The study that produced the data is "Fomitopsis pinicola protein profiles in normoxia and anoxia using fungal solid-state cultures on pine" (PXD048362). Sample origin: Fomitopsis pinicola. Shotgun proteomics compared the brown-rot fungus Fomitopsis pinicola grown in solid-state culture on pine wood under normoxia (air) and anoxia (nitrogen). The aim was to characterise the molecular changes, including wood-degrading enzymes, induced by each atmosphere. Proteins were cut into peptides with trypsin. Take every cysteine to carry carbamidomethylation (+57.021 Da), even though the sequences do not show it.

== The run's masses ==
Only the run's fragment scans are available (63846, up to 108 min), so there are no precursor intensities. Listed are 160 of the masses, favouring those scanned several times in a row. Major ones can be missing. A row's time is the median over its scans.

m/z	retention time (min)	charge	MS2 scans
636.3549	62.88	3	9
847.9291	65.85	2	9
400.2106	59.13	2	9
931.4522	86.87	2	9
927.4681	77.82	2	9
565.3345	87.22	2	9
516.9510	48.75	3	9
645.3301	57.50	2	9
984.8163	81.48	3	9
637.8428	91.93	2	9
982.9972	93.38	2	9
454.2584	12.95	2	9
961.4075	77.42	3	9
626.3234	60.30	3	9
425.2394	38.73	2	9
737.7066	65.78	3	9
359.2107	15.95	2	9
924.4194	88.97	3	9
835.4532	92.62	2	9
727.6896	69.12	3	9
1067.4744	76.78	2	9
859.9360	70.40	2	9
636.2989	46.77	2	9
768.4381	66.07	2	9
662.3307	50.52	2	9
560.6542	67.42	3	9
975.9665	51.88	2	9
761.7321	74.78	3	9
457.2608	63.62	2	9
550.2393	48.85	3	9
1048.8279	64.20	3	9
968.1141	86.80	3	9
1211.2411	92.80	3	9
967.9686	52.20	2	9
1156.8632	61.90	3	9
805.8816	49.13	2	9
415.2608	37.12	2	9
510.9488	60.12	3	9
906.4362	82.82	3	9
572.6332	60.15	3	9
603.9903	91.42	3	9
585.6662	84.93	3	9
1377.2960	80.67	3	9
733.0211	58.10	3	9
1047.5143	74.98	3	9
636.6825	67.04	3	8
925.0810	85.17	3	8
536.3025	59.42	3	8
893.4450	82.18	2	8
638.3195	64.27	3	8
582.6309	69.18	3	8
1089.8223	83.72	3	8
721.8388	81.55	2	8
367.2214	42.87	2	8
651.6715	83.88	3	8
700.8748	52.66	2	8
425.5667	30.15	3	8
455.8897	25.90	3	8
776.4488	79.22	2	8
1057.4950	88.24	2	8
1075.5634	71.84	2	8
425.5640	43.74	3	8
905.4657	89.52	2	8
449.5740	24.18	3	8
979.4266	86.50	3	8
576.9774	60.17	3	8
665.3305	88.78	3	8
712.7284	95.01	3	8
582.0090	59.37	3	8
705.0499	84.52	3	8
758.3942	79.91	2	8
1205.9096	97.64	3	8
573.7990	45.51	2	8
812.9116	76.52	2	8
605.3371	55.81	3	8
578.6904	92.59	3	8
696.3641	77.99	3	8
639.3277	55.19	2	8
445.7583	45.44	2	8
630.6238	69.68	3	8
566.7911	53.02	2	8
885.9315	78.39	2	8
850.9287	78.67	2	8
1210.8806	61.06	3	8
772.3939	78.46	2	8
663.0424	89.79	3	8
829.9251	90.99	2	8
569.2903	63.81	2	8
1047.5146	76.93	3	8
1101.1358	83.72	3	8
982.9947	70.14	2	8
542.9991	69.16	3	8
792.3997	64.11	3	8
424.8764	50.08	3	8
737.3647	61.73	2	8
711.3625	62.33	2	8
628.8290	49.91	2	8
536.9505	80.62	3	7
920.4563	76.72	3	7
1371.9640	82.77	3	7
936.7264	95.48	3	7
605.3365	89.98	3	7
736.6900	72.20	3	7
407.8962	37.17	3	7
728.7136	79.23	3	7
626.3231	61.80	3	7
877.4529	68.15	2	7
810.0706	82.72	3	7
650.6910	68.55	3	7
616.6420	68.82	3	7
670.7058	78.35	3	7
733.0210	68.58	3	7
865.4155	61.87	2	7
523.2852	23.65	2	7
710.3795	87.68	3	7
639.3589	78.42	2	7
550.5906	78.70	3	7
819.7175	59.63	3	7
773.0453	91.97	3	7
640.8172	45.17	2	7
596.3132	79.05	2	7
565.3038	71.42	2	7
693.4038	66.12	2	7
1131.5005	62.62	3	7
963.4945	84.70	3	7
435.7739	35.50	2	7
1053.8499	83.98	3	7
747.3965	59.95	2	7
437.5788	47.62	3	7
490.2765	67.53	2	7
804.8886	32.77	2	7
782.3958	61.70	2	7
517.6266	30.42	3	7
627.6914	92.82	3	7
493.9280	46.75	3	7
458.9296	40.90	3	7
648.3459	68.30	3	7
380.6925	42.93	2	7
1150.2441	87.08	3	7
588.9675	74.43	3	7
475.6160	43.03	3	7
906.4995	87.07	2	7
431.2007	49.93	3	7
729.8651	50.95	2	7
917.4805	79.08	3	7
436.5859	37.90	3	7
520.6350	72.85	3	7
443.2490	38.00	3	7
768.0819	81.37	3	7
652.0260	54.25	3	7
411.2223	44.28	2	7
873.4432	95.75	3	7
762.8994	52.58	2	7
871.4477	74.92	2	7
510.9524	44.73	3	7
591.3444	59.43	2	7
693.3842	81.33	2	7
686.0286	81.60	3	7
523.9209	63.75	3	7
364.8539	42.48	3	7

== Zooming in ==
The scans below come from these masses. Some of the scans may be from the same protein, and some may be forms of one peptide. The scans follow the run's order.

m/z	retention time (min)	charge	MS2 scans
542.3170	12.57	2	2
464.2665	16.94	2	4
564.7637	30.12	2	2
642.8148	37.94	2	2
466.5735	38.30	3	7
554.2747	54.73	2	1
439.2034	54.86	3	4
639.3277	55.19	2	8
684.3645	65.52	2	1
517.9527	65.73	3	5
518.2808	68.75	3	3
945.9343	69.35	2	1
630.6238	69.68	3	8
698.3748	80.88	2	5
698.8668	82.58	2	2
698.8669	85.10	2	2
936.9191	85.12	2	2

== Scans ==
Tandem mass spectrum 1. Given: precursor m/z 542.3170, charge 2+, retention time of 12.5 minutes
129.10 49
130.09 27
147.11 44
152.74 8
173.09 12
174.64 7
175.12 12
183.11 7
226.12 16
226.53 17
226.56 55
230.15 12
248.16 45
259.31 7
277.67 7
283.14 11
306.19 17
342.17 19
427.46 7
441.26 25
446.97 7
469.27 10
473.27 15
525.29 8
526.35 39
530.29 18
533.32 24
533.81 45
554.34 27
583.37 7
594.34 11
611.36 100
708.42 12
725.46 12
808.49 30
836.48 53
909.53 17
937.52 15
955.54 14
Marked peaks: y(1)+ = 147.11; y(2)+ = 248.16; y(4)+ = 473.27; y(5)+ = 530.29; b(4)+ = 441.26; b(5)+ = 554.34; b(5)++ = 277.67; b(6)+ = 611.36; b(6)++ = 306.19; b(7)+ = 708.42; b(8)+ = 836.48; b(9)+ = 937.52; b(9)++ = 469.27; y(1)-H2O+ = 129.10; y(1)-NH3+ = 130.09; y(2)-H2O+ = 230.15; b(6)-NH3+ = 594.34; a(5)+ = 526.35; a(6)+ = 583.37; a(9)+ = 909.53; precursor-H2O++ = 533.32; PQ internal = 226.12; GPQ internal = 283.14
Possible sequences: {"RVANIGPQTK": 0.99}
From: beta-galactosidase (FOMPIDRAFT_1152995, S8EYH2, Fomitopsis schrenkii)

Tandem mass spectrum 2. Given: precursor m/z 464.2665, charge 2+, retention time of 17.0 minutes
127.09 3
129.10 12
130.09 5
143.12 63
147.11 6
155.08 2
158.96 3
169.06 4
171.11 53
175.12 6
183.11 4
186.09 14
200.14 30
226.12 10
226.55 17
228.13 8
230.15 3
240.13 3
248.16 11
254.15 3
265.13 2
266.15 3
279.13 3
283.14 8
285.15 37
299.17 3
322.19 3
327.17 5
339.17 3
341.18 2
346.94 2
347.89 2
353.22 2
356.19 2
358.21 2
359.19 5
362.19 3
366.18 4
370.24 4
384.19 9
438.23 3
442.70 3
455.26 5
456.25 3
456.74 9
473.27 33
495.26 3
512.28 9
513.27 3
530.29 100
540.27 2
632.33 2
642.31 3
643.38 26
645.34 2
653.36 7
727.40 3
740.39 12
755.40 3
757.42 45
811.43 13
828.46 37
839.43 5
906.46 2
Compared with scan 1, the neutral mass is about 156.10 Da lighter. Shared peaks include scan 1's y(1)+, y(2)+, y(4)+ and y(5)+. Shifted by that mass: that scan's b(4)+ to 285.15 (b(3)+ here), b(6)+ to 455.26 (b(5)+ here).
Marked peaks: y(1)+ = 147.11; y(2)+ = 248.16; y(4)+ = 473.27; y(5)+ = 530.29; y(6)+ = 643.38; y(7)+ = 757.42; y(8)+ = 828.46; b(2)+ = 171.11; b(3)+ = 285.15; b(5)+ = 455.26; y(1)-H2O+ = 129.10; y(1)-NH3+ = 130.09; y(2)-H2O+ = 230.15; y(3)-H2O+ = 358.21; y(3)-NH3+ = 359.19; y(4)-NH3+ = 456.25; y(4)-H2O++ = 228.13; y(5)-H2O+ = 512.28; y(7)-NH3+ = 740.39; y(8)-NH3+ = 811.43; b(5)-NH3+ = 438.23; a(2)+ = 143.12; GP-CO internal = 127.09; GP internal = 155.08; AN internal = 186.09; PQ internal = 226.12; GPQ internal = 283.14; ANI internal = 299.17; GPQT internal = 384.19
Possible sequences: {"VANIGPQTK": 0.99}
From: beta-galactosidase (FOMPIDRAFT_1152995, S8EYH2, Fomitopsis schrenkii)

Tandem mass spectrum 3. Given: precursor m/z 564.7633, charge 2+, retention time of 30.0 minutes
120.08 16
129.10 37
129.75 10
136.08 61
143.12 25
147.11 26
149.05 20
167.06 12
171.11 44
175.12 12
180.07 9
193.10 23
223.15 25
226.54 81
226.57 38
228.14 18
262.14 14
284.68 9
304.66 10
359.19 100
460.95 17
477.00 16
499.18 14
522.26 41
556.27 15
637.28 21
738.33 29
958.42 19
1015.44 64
Marked peaks: y(1)+ = 147.11; y(2)+ = 262.14; y(3)+ = 359.19; y(4)+ = 522.26; y(5)+ = 637.28; y(6)+ = 738.33; y(8)+ = 958.42; y(9)+ = 1015.44; b(2)+ = 171.11; b(3)+ = 228.14; y(1)-H2O+ = 129.10; a(2)+ = 143.12; imm(Y) = 136.08
Possible sequences: {"LGGYTDYPDK": 0.99}
From: beta-galactosidase (FOMPIDRAFT_1152995, S8EYH2, Fomitopsis schrenkii)

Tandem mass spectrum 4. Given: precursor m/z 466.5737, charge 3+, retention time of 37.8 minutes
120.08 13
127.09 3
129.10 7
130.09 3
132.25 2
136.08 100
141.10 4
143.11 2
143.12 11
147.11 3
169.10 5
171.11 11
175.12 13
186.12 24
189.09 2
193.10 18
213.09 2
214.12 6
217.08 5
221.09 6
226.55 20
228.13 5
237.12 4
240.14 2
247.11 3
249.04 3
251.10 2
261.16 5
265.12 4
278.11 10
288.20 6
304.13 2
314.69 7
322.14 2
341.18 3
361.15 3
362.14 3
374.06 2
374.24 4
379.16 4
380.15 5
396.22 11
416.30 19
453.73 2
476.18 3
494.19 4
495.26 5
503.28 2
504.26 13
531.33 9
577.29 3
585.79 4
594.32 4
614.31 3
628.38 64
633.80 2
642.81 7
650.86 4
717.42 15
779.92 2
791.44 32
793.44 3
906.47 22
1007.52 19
Relative to scan 3, this peptide measures about 269.19 Da heavier. The peaks in common include that scan's b(2)+ and b(3)+. Shifted by that mass: scan 3's y(1)+ to 416.30 (y(3)+ here), y(2)+ to 531.33 (y(4)+ here), y(3)+ to 628.38 (y(5)+ here), y(4)+ to 791.44 (y(6)+ here), y(5)+ to 906.47 (y(7)+ here).
Marked peaks: y(1)+ = 175.12; y(2)+ = 288.20; y(3)+ = 416.30; y(4)+ = 531.33; y(5)+ = 628.38; y(5)++ = 314.69; y(6)+ = 791.44; y(6)++ = 396.22; y(7)+ = 906.47; y(7)++ = 453.73; y(8)+ = 1007.52; y(8)++ = 504.26; y(9)++ = 585.79; y(11)++ = 642.81; b(2)+ = 171.11; b(3)+ = 228.13; y(8)-H2O++ = 495.26; y(9)-NH3++ = 577.29; y(11)-H2O++ = 633.80; a(2)+ = 143.12; TD-CO internal = 189.09; GY-CO internal = 193.10; PD internal = 213.09; TD internal = 217.08; GY internal = 221.09; YT-CO internal = 237.12; YT-H2O internal = 247.11; YT internal = 265.12; GGY internal = 278.11; YTD-H2O internal = 362.14; GGYT internal = 379.16; YTD internal = 380.15; imm(Y) = 136.08
Possible sequences: {"LGGYTDYPDKLR": 0.99}
From: beta-galactosidase (FOMPIDRAFT_1152995, S8EYH2, Fomitopsis schrenkii)
Likely interfering peptide: NVTLELGGK, charge 2, m/z 465.77; its peaks: y(1)+ = 147.11; b(2)+ = 214.12; y(3)+ = 261.16; y(4)+ = 374.24; y(5)+ = 503.28; y(7)+ = 717.42

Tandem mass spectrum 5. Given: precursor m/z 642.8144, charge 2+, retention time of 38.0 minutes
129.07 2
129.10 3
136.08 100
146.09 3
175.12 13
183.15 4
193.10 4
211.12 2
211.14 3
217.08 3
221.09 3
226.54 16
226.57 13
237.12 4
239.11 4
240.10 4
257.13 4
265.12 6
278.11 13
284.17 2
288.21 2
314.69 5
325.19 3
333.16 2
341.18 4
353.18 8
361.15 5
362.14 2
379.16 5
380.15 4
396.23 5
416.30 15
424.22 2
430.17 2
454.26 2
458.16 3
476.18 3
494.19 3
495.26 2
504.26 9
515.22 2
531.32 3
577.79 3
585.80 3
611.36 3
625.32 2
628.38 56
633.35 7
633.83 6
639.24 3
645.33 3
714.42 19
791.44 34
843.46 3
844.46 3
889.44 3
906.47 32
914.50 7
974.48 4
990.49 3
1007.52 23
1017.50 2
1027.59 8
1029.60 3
Against scan 4, this peptide measures about 113.09 Da lighter. The peaks in common include scan 4's y(5)+, y(5)++, y(6)+, y(6)++, y(7)+, y(8)+, y(8)++ and y(9)++.
Marked peaks: y(1)+ = 175.12; y(2)+ = 288.21; y(3)+ = 416.30; y(4)+ = 531.32; y(5)+ = 628.38; y(5)++ = 314.69; y(6)+ = 791.44; y(6)++ = 396.23; y(7)+ = 906.47; y(8)+ = 1007.52; y(8)++ = 504.26; y(9)++ = 585.80; b(3)+ = 278.11; b(4)+ = 379.16; b(5)+ = 494.19; y(7)-NH3+ = 889.44; y(8)-NH3+ = 990.49; y(8)-H2O++ = 495.26; b(4)-H2O+ = 361.15; b(5)-H2O+ = 476.18; b(6)-H2O+ = 639.24; TD internal = 217.08; YT-CO internal = 237.12; YT internal = 265.12; PDK internal = 341.18; imm(Y) = 136.08
Possible sequences: {"GGYTDYPDKLR": 0.99}
From: beta-galactosidase (FOMPIDRAFT_1152995, S8EYH2, Fomitopsis schrenkii)

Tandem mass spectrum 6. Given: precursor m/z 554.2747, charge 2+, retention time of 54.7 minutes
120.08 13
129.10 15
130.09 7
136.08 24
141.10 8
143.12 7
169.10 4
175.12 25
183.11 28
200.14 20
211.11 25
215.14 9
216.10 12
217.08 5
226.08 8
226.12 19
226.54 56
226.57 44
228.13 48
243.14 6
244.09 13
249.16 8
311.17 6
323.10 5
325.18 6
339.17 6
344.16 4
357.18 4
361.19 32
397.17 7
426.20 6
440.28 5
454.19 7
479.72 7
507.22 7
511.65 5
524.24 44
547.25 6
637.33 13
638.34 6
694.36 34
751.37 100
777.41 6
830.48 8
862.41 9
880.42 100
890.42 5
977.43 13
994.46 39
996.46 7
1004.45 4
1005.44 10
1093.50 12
Marked peaks: y(1)+ = 175.12; y(3)+ = 361.19; y(4)+ = 524.24; y(5)+ = 637.33; y(6)+ = 694.36; y(7)+ = 751.37; y(8)+ = 880.42; y(9)+ = 994.46; b(2)+ = 228.13; b(3)+ = 357.18; y(3)-NH3+ = 344.16; y(4)-NH3+ = 507.22; y(8)-H2O+ = 862.41; y(9)-NH3+ = 977.43; b(2)-NH3+ = 211.11; b(3)-H2O+ = 339.17; b(4)-NH3+ = 397.17; b(5)-NH3+ = 454.19; a(2)+ = 200.14; NE-CO internal = 216.10; NE-H2O internal = 226.08; NE internal = 244.09; imm(Y) = 136.08
Possible sequences: {"LNEGGLYGER": 0.99}
From: beta-galactosidase (FOMPIDRAFT_1152995, S8EYH2, Fomitopsis schrenkii)

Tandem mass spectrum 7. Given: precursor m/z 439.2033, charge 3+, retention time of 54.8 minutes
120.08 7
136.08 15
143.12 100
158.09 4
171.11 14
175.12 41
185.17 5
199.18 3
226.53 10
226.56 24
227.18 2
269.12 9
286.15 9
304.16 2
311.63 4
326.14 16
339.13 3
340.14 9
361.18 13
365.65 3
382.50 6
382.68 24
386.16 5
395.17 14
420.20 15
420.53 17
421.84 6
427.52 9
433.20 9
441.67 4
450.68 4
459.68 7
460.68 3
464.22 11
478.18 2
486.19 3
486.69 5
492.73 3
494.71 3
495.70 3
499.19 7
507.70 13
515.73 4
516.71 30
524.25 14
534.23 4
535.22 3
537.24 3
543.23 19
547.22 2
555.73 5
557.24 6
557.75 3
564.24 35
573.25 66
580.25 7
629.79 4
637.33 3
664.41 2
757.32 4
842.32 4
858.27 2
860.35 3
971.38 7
Compared with scan 6, the neutral mass is about 208.05 Da heavier. Recurring here: that scan's y(1)+, y(3)+, y(4)+ and y(5)+.
Marked peaks: y(1)+ = 175.12; y(2)+ = 304.16; y(3)+ = 361.18; y(4)+ = 524.25; y(5)+ = 637.33; y(8)++ = 459.68; y(9)++ = 516.71; y(10)++ = 573.25; y(10)+++ = 382.50; y(11)++ = 629.79; y(11)+++ = 420.20; b(2)+ = 171.11; y(1)-NH3+ = 158.09; y(2)-H2O+ = 286.15; y(8)-H2O++ = 450.68; y(9)-H2O++ = 507.70; y(10)-H2O++ = 564.24; b(5)-H2O+ = 547.22; a(2)+ = 143.12; precursor-H2O+++ = 433.20; LL-CO internal = 199.18; LL internal = 227.18; imm(Y) = 136.08; y(11)+++ M+1 = 420.53
Possible sequences: {"GLLNEGGLYGER + a calcium ion in place of two protons (+37.947 Da) (site open)": 0.90}
From: beta-galactosidase (FOMPIDRAFT_1152995, S8EYH2, Fomitopsis schrenkii)

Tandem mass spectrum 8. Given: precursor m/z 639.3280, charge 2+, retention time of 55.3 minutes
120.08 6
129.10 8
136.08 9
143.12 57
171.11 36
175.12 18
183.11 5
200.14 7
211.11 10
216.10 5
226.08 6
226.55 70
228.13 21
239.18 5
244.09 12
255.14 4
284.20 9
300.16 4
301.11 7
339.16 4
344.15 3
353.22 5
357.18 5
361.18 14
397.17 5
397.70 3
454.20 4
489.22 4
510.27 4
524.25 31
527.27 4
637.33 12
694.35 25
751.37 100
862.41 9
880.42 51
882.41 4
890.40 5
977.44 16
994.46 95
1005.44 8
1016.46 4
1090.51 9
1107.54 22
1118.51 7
Against scan 7, this peptide measures about 37.95 Da lighter. Recurring here: scan 7's b(2)+, y(1)+, y(3)+, y(4)+ and y(5)+.
Marked peaks: y(1)+ = 175.12; y(3)+ = 361.18; y(4)+ = 524.25; y(5)+ = 637.33; y(6)+ = 694.35; y(7)+ = 751.37; y(8)+ = 880.42; y(9)+ = 994.46; y(10)+ = 1107.54; b(2)+ = 171.11; b(3)+ = 284.20; y(3)-NH3+ = 344.15; y(6)-NH3++ = 339.16; y(8)-H2O+ = 862.41; y(9)-NH3+ = 977.44; y(9)-NH3++ = 489.22; y(10)-NH3+ = 1090.51; a(2)+ = 143.12; LN-CO internal = 200.14; NE-CO internal = 216.10; NE-H2O internal = 226.08; LN internal = 228.13; NE internal = 244.09; NEG internal = 301.11; LNE internal = 357.18; imm(Y) = 136.08
Possible sequences: {"GLLNEGGLYGER": 0.99}
From: beta-galactosidase (FOMPIDRAFT_1152995, S8EYH2, Fomitopsis schrenkii)

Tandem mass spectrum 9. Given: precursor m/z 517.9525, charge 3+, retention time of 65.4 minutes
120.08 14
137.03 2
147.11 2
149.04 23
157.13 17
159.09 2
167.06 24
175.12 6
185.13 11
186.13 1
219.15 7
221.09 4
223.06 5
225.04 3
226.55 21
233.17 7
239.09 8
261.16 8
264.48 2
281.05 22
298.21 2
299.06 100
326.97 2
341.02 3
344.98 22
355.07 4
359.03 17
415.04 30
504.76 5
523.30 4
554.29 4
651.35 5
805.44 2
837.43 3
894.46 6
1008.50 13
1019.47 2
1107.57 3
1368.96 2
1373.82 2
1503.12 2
Marked peaks: y(1)+ = 175.12; y(4)+ = 523.30; y(5)+ = 651.35; y(6)+ = 837.43; y(7)+ = 894.46; y(8)+ = 1008.50; y(8)++ = 504.76; y(9)+ = 1107.57; y(9)++ = 554.29; b(2)+ = 185.13; b(3)+ = 298.21; a(2)+ = 157.13; imm(F) = 120.08; imm(W) = 159.09
Possible sequences: {"ALLFVNGWQYGKR": 0.99}
From: beta-galactosidase (FOMPIDRAFT_1152995, S8EYH2, Fomitopsis schrenkii)

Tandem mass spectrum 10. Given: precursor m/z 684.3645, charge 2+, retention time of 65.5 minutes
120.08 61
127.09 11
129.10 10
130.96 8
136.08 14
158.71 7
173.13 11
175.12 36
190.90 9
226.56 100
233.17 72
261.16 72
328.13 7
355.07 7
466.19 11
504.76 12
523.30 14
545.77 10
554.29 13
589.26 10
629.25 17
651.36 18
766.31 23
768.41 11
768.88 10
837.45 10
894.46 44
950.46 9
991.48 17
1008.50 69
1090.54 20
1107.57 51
Against scan 9, the neutral mass is about 184.12 Da lighter. Shared peaks include scan 9's y(1)+, y(4)+, y(5)+, y(6)+, y(7)+, y(8)++, y(9)+ and y(9)++.
Marked peaks: y(1)+ = 175.12; y(4)+ = 523.30; y(5)+ = 651.36; y(6)+ = 837.45; y(7)+ = 894.46; y(8)++ = 504.76; y(9)+ = 1107.57; y(9)++ = 554.29; b(2)+ = 261.16; b(8)+ = 1008.50; y(9)-NH3+ = 1090.54; y(9)-NH3++ = 545.77; b(8)-NH3+ = 991.48; a(2)+ = 233.17; imm(F) = 120.08; imm(Y) = 136.08
Possible sequences: {"LFVNGWQYGKR": 0.99}
From: beta-galactosidase (FOMPIDRAFT_1152995, S8EYH2, Fomitopsis schrenkii)

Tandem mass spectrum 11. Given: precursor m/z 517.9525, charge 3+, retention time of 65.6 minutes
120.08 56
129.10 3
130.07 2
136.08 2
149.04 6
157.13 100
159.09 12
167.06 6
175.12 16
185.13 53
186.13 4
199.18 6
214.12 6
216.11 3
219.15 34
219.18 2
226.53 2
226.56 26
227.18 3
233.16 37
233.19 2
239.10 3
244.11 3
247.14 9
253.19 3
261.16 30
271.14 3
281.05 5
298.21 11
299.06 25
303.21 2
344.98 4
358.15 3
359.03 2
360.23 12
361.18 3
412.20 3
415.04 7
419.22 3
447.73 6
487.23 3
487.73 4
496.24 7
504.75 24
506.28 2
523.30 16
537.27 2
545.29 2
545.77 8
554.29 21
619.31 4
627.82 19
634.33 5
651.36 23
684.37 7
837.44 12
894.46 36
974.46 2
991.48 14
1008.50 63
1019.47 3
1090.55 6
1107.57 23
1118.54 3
Same precursor as scan 9 and at about the same time. Shared peaks include that scan's y(4)+, y(5)+, y(6)+, y(7)+, y(8)+, y(8)++, y(9)+ and y(9)++.
Marked peaks: y(1)+ = 175.12; y(2)+ = 303.21; y(3)+ = 360.23; y(4)+ = 523.30; y(5)+ = 651.36; y(6)+ = 837.44; y(6)++ = 419.22; y(7)+ = 894.46; y(7)++ = 447.73; y(8)+ = 1008.50; y(8)++ = 504.75; y(9)+ = 1107.57; y(9)++ = 554.29; y(10)++ = 627.82; y(11)++ = 684.37; b(2)+ = 185.13; b(3)+ = 298.21; y(4)-NH3+ = 506.28; y(5)-NH3+ = 634.33; y(8)-NH3+ = 991.48; y(8)-NH3++ = 496.24; y(9)-NH3+ = 1090.55; y(9)-NH3++ = 545.77; y(10)-NH3++ = 619.31; a(2)+ = 157.13; LL-CO internal = 199.18; VN internal = 214.12; GW-CO internal = 216.11; FV-CO internal = 219.15; LL internal = 227.18; LF-CO internal = 233.16; GW internal = 244.11; FV internal = 247.14; LF internal = 261.16; VNG internal = 271.14; NGW internal = 358.15; FVN internal = 361.18; imm(F) = 120.08; imm(Y) = 136.08; imm(W) = 159.09
Possible sequences: {"ALLFVNGWQYGKR": 0.99}
From: beta-galactosidase (FOMPIDRAFT_1152995, S8EYH2, Fomitopsis schrenkii)

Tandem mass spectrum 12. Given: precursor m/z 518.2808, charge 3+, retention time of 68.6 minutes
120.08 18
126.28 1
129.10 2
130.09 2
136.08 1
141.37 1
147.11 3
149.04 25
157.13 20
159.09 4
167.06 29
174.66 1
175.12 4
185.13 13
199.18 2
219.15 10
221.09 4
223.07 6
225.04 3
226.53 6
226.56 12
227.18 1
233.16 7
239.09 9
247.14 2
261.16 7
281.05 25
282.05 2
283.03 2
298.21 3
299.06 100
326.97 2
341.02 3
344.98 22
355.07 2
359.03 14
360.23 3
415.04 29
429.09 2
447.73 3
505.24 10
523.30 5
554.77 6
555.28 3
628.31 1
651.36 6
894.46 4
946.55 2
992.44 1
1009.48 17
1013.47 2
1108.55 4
Against scan 9, this peptide measures about 0.98 Da heavier. Shared peaks include scan 9's b(2)+, b(3)+, y(1)+, y(4)+, y(5)+ and y(7)+. Moved by the same mass, divided by the ion's charge: that scan's y(8)+ to 1009.48, y(8)++ to 505.24, y(9)+ to 1108.55, y(9)++ to 554.77.
Marked peaks: y(1)+ = 175.12; y(3)+ = 360.23; y(4)+ = 523.30; y(5)+ = 651.36; y(7)+ = 894.46; y(7)++ = 447.73; y(8)+ = 1009.48; y(8)++ = 505.24; y(9)+ = 1108.55; y(9)++ = 554.77; y(10)++ = 628.31; b(2)+ = 185.13; b(3)+ = 298.21; a(2)+ = 157.13; imm(F) = 120.08; imm(Y) = 136.08; imm(W) = 159.09
Possible sequences: {"ALLFVN(+0.98)GWQYGKR": 0.99}
From: beta-galactosidase (FOMPIDRAFT_1152995, S8EYH2, Fomitopsis schrenkii)

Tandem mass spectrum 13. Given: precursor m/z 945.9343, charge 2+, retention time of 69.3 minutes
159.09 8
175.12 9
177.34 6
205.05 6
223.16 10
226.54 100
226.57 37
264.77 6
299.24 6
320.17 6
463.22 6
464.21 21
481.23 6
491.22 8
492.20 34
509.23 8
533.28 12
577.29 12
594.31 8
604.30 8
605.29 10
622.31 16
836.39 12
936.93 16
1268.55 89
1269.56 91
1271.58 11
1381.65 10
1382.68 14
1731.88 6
Marked peaks: y(1)+ = 175.12; y(4)+ = 533.28; y(7)+ = 836.39; y(11)+ = 1268.55; y(12)+ = 1381.65; b(4)+ = 509.23; b(5)+ = 622.31; b(4)-H2O+ = 491.22; b(4)-NH3+ = 492.20; b(5)-H2O+ = 604.30; b(5)-NH3+ = 605.29; a(4)+ = 481.23; a(5)+ = 594.31; precursor-NH3++ = 936.93; imm(W) = 159.09; y(11)+ M+1 = 1269.56
Possible sequences: {"QGWHLPGYDTSDWTAR isolated at M+1": 0.90}
From: beta-galactosidase (FOMPIDRAFT_1152995, S8EYH2, Fomitopsis schrenkii)

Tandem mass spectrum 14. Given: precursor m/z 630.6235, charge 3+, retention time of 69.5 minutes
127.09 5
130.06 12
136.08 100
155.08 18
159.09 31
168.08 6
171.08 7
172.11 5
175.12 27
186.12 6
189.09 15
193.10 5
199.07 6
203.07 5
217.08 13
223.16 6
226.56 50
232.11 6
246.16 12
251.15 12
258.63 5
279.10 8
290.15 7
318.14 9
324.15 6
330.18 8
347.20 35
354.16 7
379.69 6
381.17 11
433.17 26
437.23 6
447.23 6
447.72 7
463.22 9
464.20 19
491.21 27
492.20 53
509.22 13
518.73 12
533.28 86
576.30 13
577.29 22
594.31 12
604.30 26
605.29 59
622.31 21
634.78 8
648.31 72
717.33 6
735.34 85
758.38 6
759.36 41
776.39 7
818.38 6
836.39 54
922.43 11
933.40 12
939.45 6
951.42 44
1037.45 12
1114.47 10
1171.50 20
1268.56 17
Marked peaks: y(1)+ = 175.12; y(2)+ = 246.16; y(3)+ = 347.20; y(4)+ = 533.28; y(5)+ = 648.31; y(6)+ = 735.34; y(7)+ = 836.39; y(8)+ = 951.42; y(9)+ = 1114.47; y(10)+ = 1171.50; y(11)+ = 1268.56; y(11)++ = 634.78; b(4)+ = 509.22; b(5)+ = 622.31; b(7)+ = 776.39; b(8)+ = 939.45; y(3)-NH3+ = 330.18; y(4)-NH3++ = 258.63; y(6)-H2O+ = 717.33; y(7)-H2O+ = 818.38; y(8)-H2O+ = 933.40; b(2)-H2O+ = 168.08; b(3)-H2O+ = 354.16; b(4)-H2O+ = 491.21; b(4)-NH3+ = 492.20; b(5)-H2O+ = 604.30; b(5)-NH3+ = 605.29; b(7)-H2O+ = 758.38; b(7)-NH3+ = 759.36; b(7)-H2O++ = 379.69; b(9)-NH3+ = 1037.45; b(9)-H2O++ = 518.73; a(5)+ = 594.31; PG-CO internal = 127.09; PG internal = 155.08; TS-H2O internal = 171.08; TS internal = 189.09; DT-H2O internal = 199.07; SD internal = 203.07; DT internal = 217.08; HL-CO internal = 223.16; HL internal = 251.15; YD internal = 279.10; PGY internal = 318.14; WH internal = 324.15; GWH internal = 381.17; PGYD internal = 433.17; WHL internal = 437.23; imm(Y) = 136.08; imm(W) = 159.09
Possible sequences: {"QGWHLPGYDTSDWTAR": 0.99}
From: beta-galactosidase (FOMPIDRAFT_1152995, S8EYH2, Fomitopsis schrenkii)

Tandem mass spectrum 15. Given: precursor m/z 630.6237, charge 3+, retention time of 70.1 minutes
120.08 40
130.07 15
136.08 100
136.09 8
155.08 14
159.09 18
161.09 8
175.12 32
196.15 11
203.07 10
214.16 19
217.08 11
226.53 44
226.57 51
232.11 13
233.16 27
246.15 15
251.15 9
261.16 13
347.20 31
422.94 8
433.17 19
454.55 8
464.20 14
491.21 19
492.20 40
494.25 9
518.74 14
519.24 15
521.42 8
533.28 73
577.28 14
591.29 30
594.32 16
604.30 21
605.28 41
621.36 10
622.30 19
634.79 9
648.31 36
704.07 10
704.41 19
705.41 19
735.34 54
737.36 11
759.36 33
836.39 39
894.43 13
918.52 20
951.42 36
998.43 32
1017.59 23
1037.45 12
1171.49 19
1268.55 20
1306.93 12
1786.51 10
Same precursor as scan 14. The peaks in common include scan 14's y(4)+, y(5)+, y(6)+, y(7)+, y(8)+, y(10)+, y(11)+ and y(11)++.
Marked peaks: y(1)+ = 175.12; y(2)+ = 246.15; y(3)+ = 347.20; y(4)+ = 533.28; y(5)+ = 648.31; y(6)+ = 735.34; y(7)+ = 836.39; y(8)+ = 951.42; y(10)+ = 1171.49; y(11)+ = 1268.55; y(11)++ = 634.79; b(5)+ = 622.30; b(4)-H2O+ = 491.21; b(4)-NH3+ = 492.20; b(5)-H2O+ = 604.30; b(5)-NH3+ = 605.28; b(7)-NH3+ = 759.36; b(9)-NH3+ = 1037.45; b(9)-H2O++ = 518.74; b(9)-NH3++ = 519.24; a(5)+ = 594.32; PG internal = 155.08; SD internal = 203.07; DT internal = 217.08; HL internal = 251.15; PGYD internal = 433.17; imm(Y) = 136.08; imm(W) = 159.09
Possible sequences: {"QGWHLPGYDTSDWTAR": 0.99}
From: beta-galactosidase (FOMPIDRAFT_1152995, S8EYH2, Fomitopsis schrenkii)

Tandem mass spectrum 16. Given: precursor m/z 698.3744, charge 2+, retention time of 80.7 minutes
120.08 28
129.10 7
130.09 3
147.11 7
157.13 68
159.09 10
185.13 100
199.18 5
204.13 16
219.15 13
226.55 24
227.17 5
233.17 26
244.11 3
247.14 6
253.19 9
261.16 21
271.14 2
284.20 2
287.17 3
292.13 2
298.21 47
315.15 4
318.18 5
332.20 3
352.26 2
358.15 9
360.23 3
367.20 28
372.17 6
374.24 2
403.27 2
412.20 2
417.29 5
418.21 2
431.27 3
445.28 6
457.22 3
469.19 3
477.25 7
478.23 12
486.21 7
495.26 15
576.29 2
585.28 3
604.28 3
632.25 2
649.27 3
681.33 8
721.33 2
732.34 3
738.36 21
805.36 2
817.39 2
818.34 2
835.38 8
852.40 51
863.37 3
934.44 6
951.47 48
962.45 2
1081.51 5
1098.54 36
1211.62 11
Relative to scan 9, the neutral mass is about 156.10 Da lighter. Recurring here: scan 9's b(2)+ and b(3)+. Shifted by that mass: that scan's y(4)+ to 367.20 (y(3)+ here), y(5)+ to 495.26 (y(4)+ here), y(6)+ to 681.33 (y(5)+ here), y(7)+ to 738.36 (y(6)+ here), y(8)+ to 852.40 (y(7)+ here).
Marked peaks: y(1)+ = 147.11; y(2)+ = 204.13; y(3)+ = 367.20; y(4)+ = 495.26; y(5)+ = 681.33; y(6)+ = 738.36; y(7)+ = 852.40; y(8)+ = 951.47; y(9)+ = 1098.54; y(10)+ = 1211.62; b(2)+ = 185.13; b(3)+ = 298.21; b(4)+ = 445.28; y(1)-H2O+ = 129.10; y(1)-NH3+ = 130.09; y(4)-H2O+ = 477.25; y(4)-NH3+ = 478.23; y(6)-NH3+ = 721.33; y(7)-NH3+ = 835.38; y(8)-NH3+ = 934.44; y(9)-NH3+ = 1081.51; a(2)+ = 157.13; a(4)+ = 417.29; LL-CO internal = 199.18; FV-CO internal = 219.15; LL internal = 227.17; LF-CO internal = 233.17; GW internal = 244.11; FV internal = 247.14; LF internal = 261.16; VNG internal = 271.14; QY internal = 292.13; WQ internal = 315.15; NGW internal = 358.15; LFV internal = 360.23; GWQ internal = 372.17; LLF internal = 374.24; FVNG internal = 418.21; VNGW internal = 457.22; NGWQ internal = 486.21; imm(F) = 120.08; imm(W) = 159.09
Possible sequences: {"ALLFVNGWQYGK": 0.99}
From: beta-galactosidase (FOMPIDRAFT_1152995, S8EYH2, Fomitopsis schrenkii)

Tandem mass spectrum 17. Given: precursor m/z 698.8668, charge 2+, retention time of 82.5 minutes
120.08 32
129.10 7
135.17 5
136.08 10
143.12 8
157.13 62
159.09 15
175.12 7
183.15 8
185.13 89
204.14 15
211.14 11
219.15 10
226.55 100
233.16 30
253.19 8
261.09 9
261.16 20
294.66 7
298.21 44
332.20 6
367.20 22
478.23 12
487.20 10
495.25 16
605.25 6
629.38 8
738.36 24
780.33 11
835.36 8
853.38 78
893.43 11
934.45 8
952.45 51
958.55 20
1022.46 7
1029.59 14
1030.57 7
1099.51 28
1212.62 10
Compared with scan 16, the neutral mass is about 0.98 Da heavier. Recurring here: scan 16's b(2)+, b(3)+, y(2)+, y(3)+, y(4)+ and y(6)+. Moved by the same mass: scan 16's y(7)+ to 853.38, y(8)+ to 952.45, y(9)+ to 1099.51, y(10)+ to 1212.62.
Marked peaks: y(2)+ = 204.14; y(3)+ = 367.20; y(4)+ = 495.25; y(6)+ = 738.36; y(7)+ = 853.38; y(8)+ = 952.45; y(9)+ = 1099.51; y(10)+ = 1212.62; b(2)+ = 185.13; b(3)+ = 298.21; y(1)-H2O+ = 129.10; y(4)-NH3+ = 478.23; a(2)+ = 157.13; LF-CO internal = 233.16; LF internal = 261.16; imm(F) = 120.08; imm(Y) = 136.08; imm(W) = 159.09
Possible sequences: {"ALLFVN(+0.98)GWQYGK": 0.99}
From: beta-galactosidase (FOMPIDRAFT_1152995, S8EYH2, Fomitopsis schrenkii)

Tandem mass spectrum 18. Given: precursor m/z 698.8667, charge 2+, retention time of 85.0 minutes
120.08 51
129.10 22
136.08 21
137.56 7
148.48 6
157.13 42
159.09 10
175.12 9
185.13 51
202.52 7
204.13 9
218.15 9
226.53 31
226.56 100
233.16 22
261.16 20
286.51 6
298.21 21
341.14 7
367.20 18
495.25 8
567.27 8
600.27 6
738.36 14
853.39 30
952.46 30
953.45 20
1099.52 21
The same precursor as scan 17, but 3 min later. Shared peaks include that scan's b(3)+, y(2)+, y(3)+, y(4)+, y(6)+, y(7)+, y(8)+ and y(9)+.
Marked peaks: y(2)+ = 204.13; y(3)+ = 367.20; y(4)+ = 495.25; y(6)+ = 738.36; y(7)+ = 853.39; y(8)+ = 952.46; y(9)+ = 1099.52; b(2)+ = 185.13; b(3)+ = 298.21; y(1)-H2O+ = 129.10; a(2)+ = 157.13; LF-CO internal = 233.16; LF internal = 261.16; imm(F) = 120.08; imm(Y) = 136.08; imm(W) = 159.09
Possible sequences: {"ALLFVN(+0.98)GWQYGK": 0.99}
From: beta-galactosidase (FOMPIDRAFT_1152995, S8EYH2, Fomitopsis schrenkii)

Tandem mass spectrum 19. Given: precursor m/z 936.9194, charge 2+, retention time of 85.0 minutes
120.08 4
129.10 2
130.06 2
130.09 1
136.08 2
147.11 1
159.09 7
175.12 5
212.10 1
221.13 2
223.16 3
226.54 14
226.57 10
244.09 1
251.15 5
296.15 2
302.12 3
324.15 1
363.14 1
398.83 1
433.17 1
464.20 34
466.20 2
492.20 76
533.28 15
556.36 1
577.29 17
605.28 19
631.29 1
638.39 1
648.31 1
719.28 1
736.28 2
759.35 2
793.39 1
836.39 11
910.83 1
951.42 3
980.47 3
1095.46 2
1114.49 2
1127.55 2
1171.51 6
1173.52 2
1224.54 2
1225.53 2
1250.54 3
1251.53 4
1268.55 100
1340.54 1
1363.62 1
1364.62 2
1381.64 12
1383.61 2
Against scan 14, this peptide measures about 17.02 Da lighter. The peaks in common include that scan's y(1)+, y(4)+, y(5)+, y(7)+, y(8)+, y(9)+, y(10)+ and y(11)+. Moved by the same mass: that scan's b(4)+ to 492.20, b(5)+ to 605.28, b(7)+ to 759.35.
Marked peaks: y(1)+ = 175.12; y(4)+ = 533.28; y(5)+ = 648.31; y(7)+ = 836.39; y(8)+ = 951.42; y(9)+ = 1114.49; y(10)+ = 1171.51; y(11)+ = 1268.55; y(12)+ = 1381.64; b(4)+ = 492.20; b(5)+ = 605.28; b(7)+ = 759.35; b(11)+ = 1225.53; b(12)+ = 1340.54; y(5)-NH3+ = 631.29; y(11)-H2O+ = 1250.54; y(11)-NH3+ = 1251.53; y(12)-H2O+ = 1363.62; y(12)-NH3+ = 1364.62; a(4)+ = 464.20; a(5)+ = 577.29; HL-CO internal = 223.16; HL internal = 251.15; WH-CO internal = 296.15; DW internal = 302.12; WH internal = 324.15; PGYD internal = 433.17; imm(Y) = 136.08; imm(W) = 159.09
Possible sequences: {"(-17.03)-QGWHLPGYDTSDWTAR": 0.99}
From: beta-galactosidase (FOMPIDRAFT_1152995, S8EYH2, Fomitopsis schrenkii)

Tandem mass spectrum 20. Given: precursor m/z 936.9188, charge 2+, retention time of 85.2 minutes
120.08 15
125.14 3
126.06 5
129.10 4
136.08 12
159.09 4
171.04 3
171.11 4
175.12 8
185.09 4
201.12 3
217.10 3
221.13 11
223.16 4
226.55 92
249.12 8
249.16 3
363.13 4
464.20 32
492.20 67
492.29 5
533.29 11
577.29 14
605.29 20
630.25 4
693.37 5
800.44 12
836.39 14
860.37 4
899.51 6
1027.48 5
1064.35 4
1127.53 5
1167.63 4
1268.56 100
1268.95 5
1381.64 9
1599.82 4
Same precursor as scan 19 and at about the same time. Shared peaks include that scan's b(4)+, b(5)+, y(1)+, y(4)+, y(7)+, y(11)+ and y(12)+.
Marked peaks: y(1)+ = 175.12; y(4)+ = 533.29; y(7)+ = 836.39; y(11)+ = 1268.56; y(12)+ = 1381.64; b(4)+ = 492.20; b(5)+ = 605.29; a(4)+ = 464.20; a(5)+ = 577.29; imm(Y) = 136.08; imm(W) = 159.09
Possible sequences: {"(-17.03)-QGWHLPGYDTSDWTAR": 0.90}
From: beta-galactosidase (FOMPIDRAFT_1152995, S8EYH2, Fomitopsis schrenkii)

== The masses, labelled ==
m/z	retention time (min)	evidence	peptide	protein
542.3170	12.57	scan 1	RVANIGPQTK	beta-galactosidase (S8EYH2)
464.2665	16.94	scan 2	VANIGPQTK	beta-galactosidase (S8EYH2)
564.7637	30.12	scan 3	LGGYTDYPDK	beta-galactosidase (S8EYH2)
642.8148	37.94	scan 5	GGYTDYPDKLR	beta-galactosidase (S8EYH2)
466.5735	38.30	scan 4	LGGYTDYPDKLR	beta-galactosidase (S8EYH2)
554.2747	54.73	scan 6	LNEGGLYGER	beta-galactosidase (S8EYH2)
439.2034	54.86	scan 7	GLLNEGGLYGER, carrying a calcium ion in place of two protons (+37.947 Da) at an undetermined site	beta-galactosidase (S8EYH2)
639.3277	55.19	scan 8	GLLNEGGLYGER	beta-galactosidase (S8EYH2)
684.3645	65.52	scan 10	LFVNGWQYGKR	beta-galactosidase (S8EYH2)
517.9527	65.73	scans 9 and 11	ALLFVNGWQYGKR	beta-galactosidase (S8EYH2)
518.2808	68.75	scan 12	ALLFVN(+0.98)GWQYGKR	beta-galactosidase (S8EYH2)
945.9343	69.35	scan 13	QGWHLPGYDTSDWTAR isolated at M+1	beta-galactosidase (S8EYH2)
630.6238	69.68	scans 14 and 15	QGWHLPGYDTSDWTAR	beta-galactosidase (S8EYH2)
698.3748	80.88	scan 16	ALLFVNGWQYGK	beta-galactosidase (S8EYH2)
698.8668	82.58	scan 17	ALLFVN(+0.98)GWQYGK	beta-galactosidase (S8EYH2)
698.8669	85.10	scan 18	ALLFVN(+0.98)GWQYGK	beta-galactosidase (S8EYH2)
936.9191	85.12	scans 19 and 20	(-17.03)-QGWHLPGYDTSDWTAR	beta-galactosidase (S8EYH2)

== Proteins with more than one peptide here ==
- Scans 1, 2, 3, 4, 5, 6, 7, 8, 9, 10, 11, 12, 13, 14, 15, 16, 17, 18, 19 and 20: 11 peptides of beta-galactosidase (FOMPIDRAFT_1152995, S8EYH2, Fomitopsis schrenkii). These scans cover residues 850-889 and 934-955 of its 1015 residues.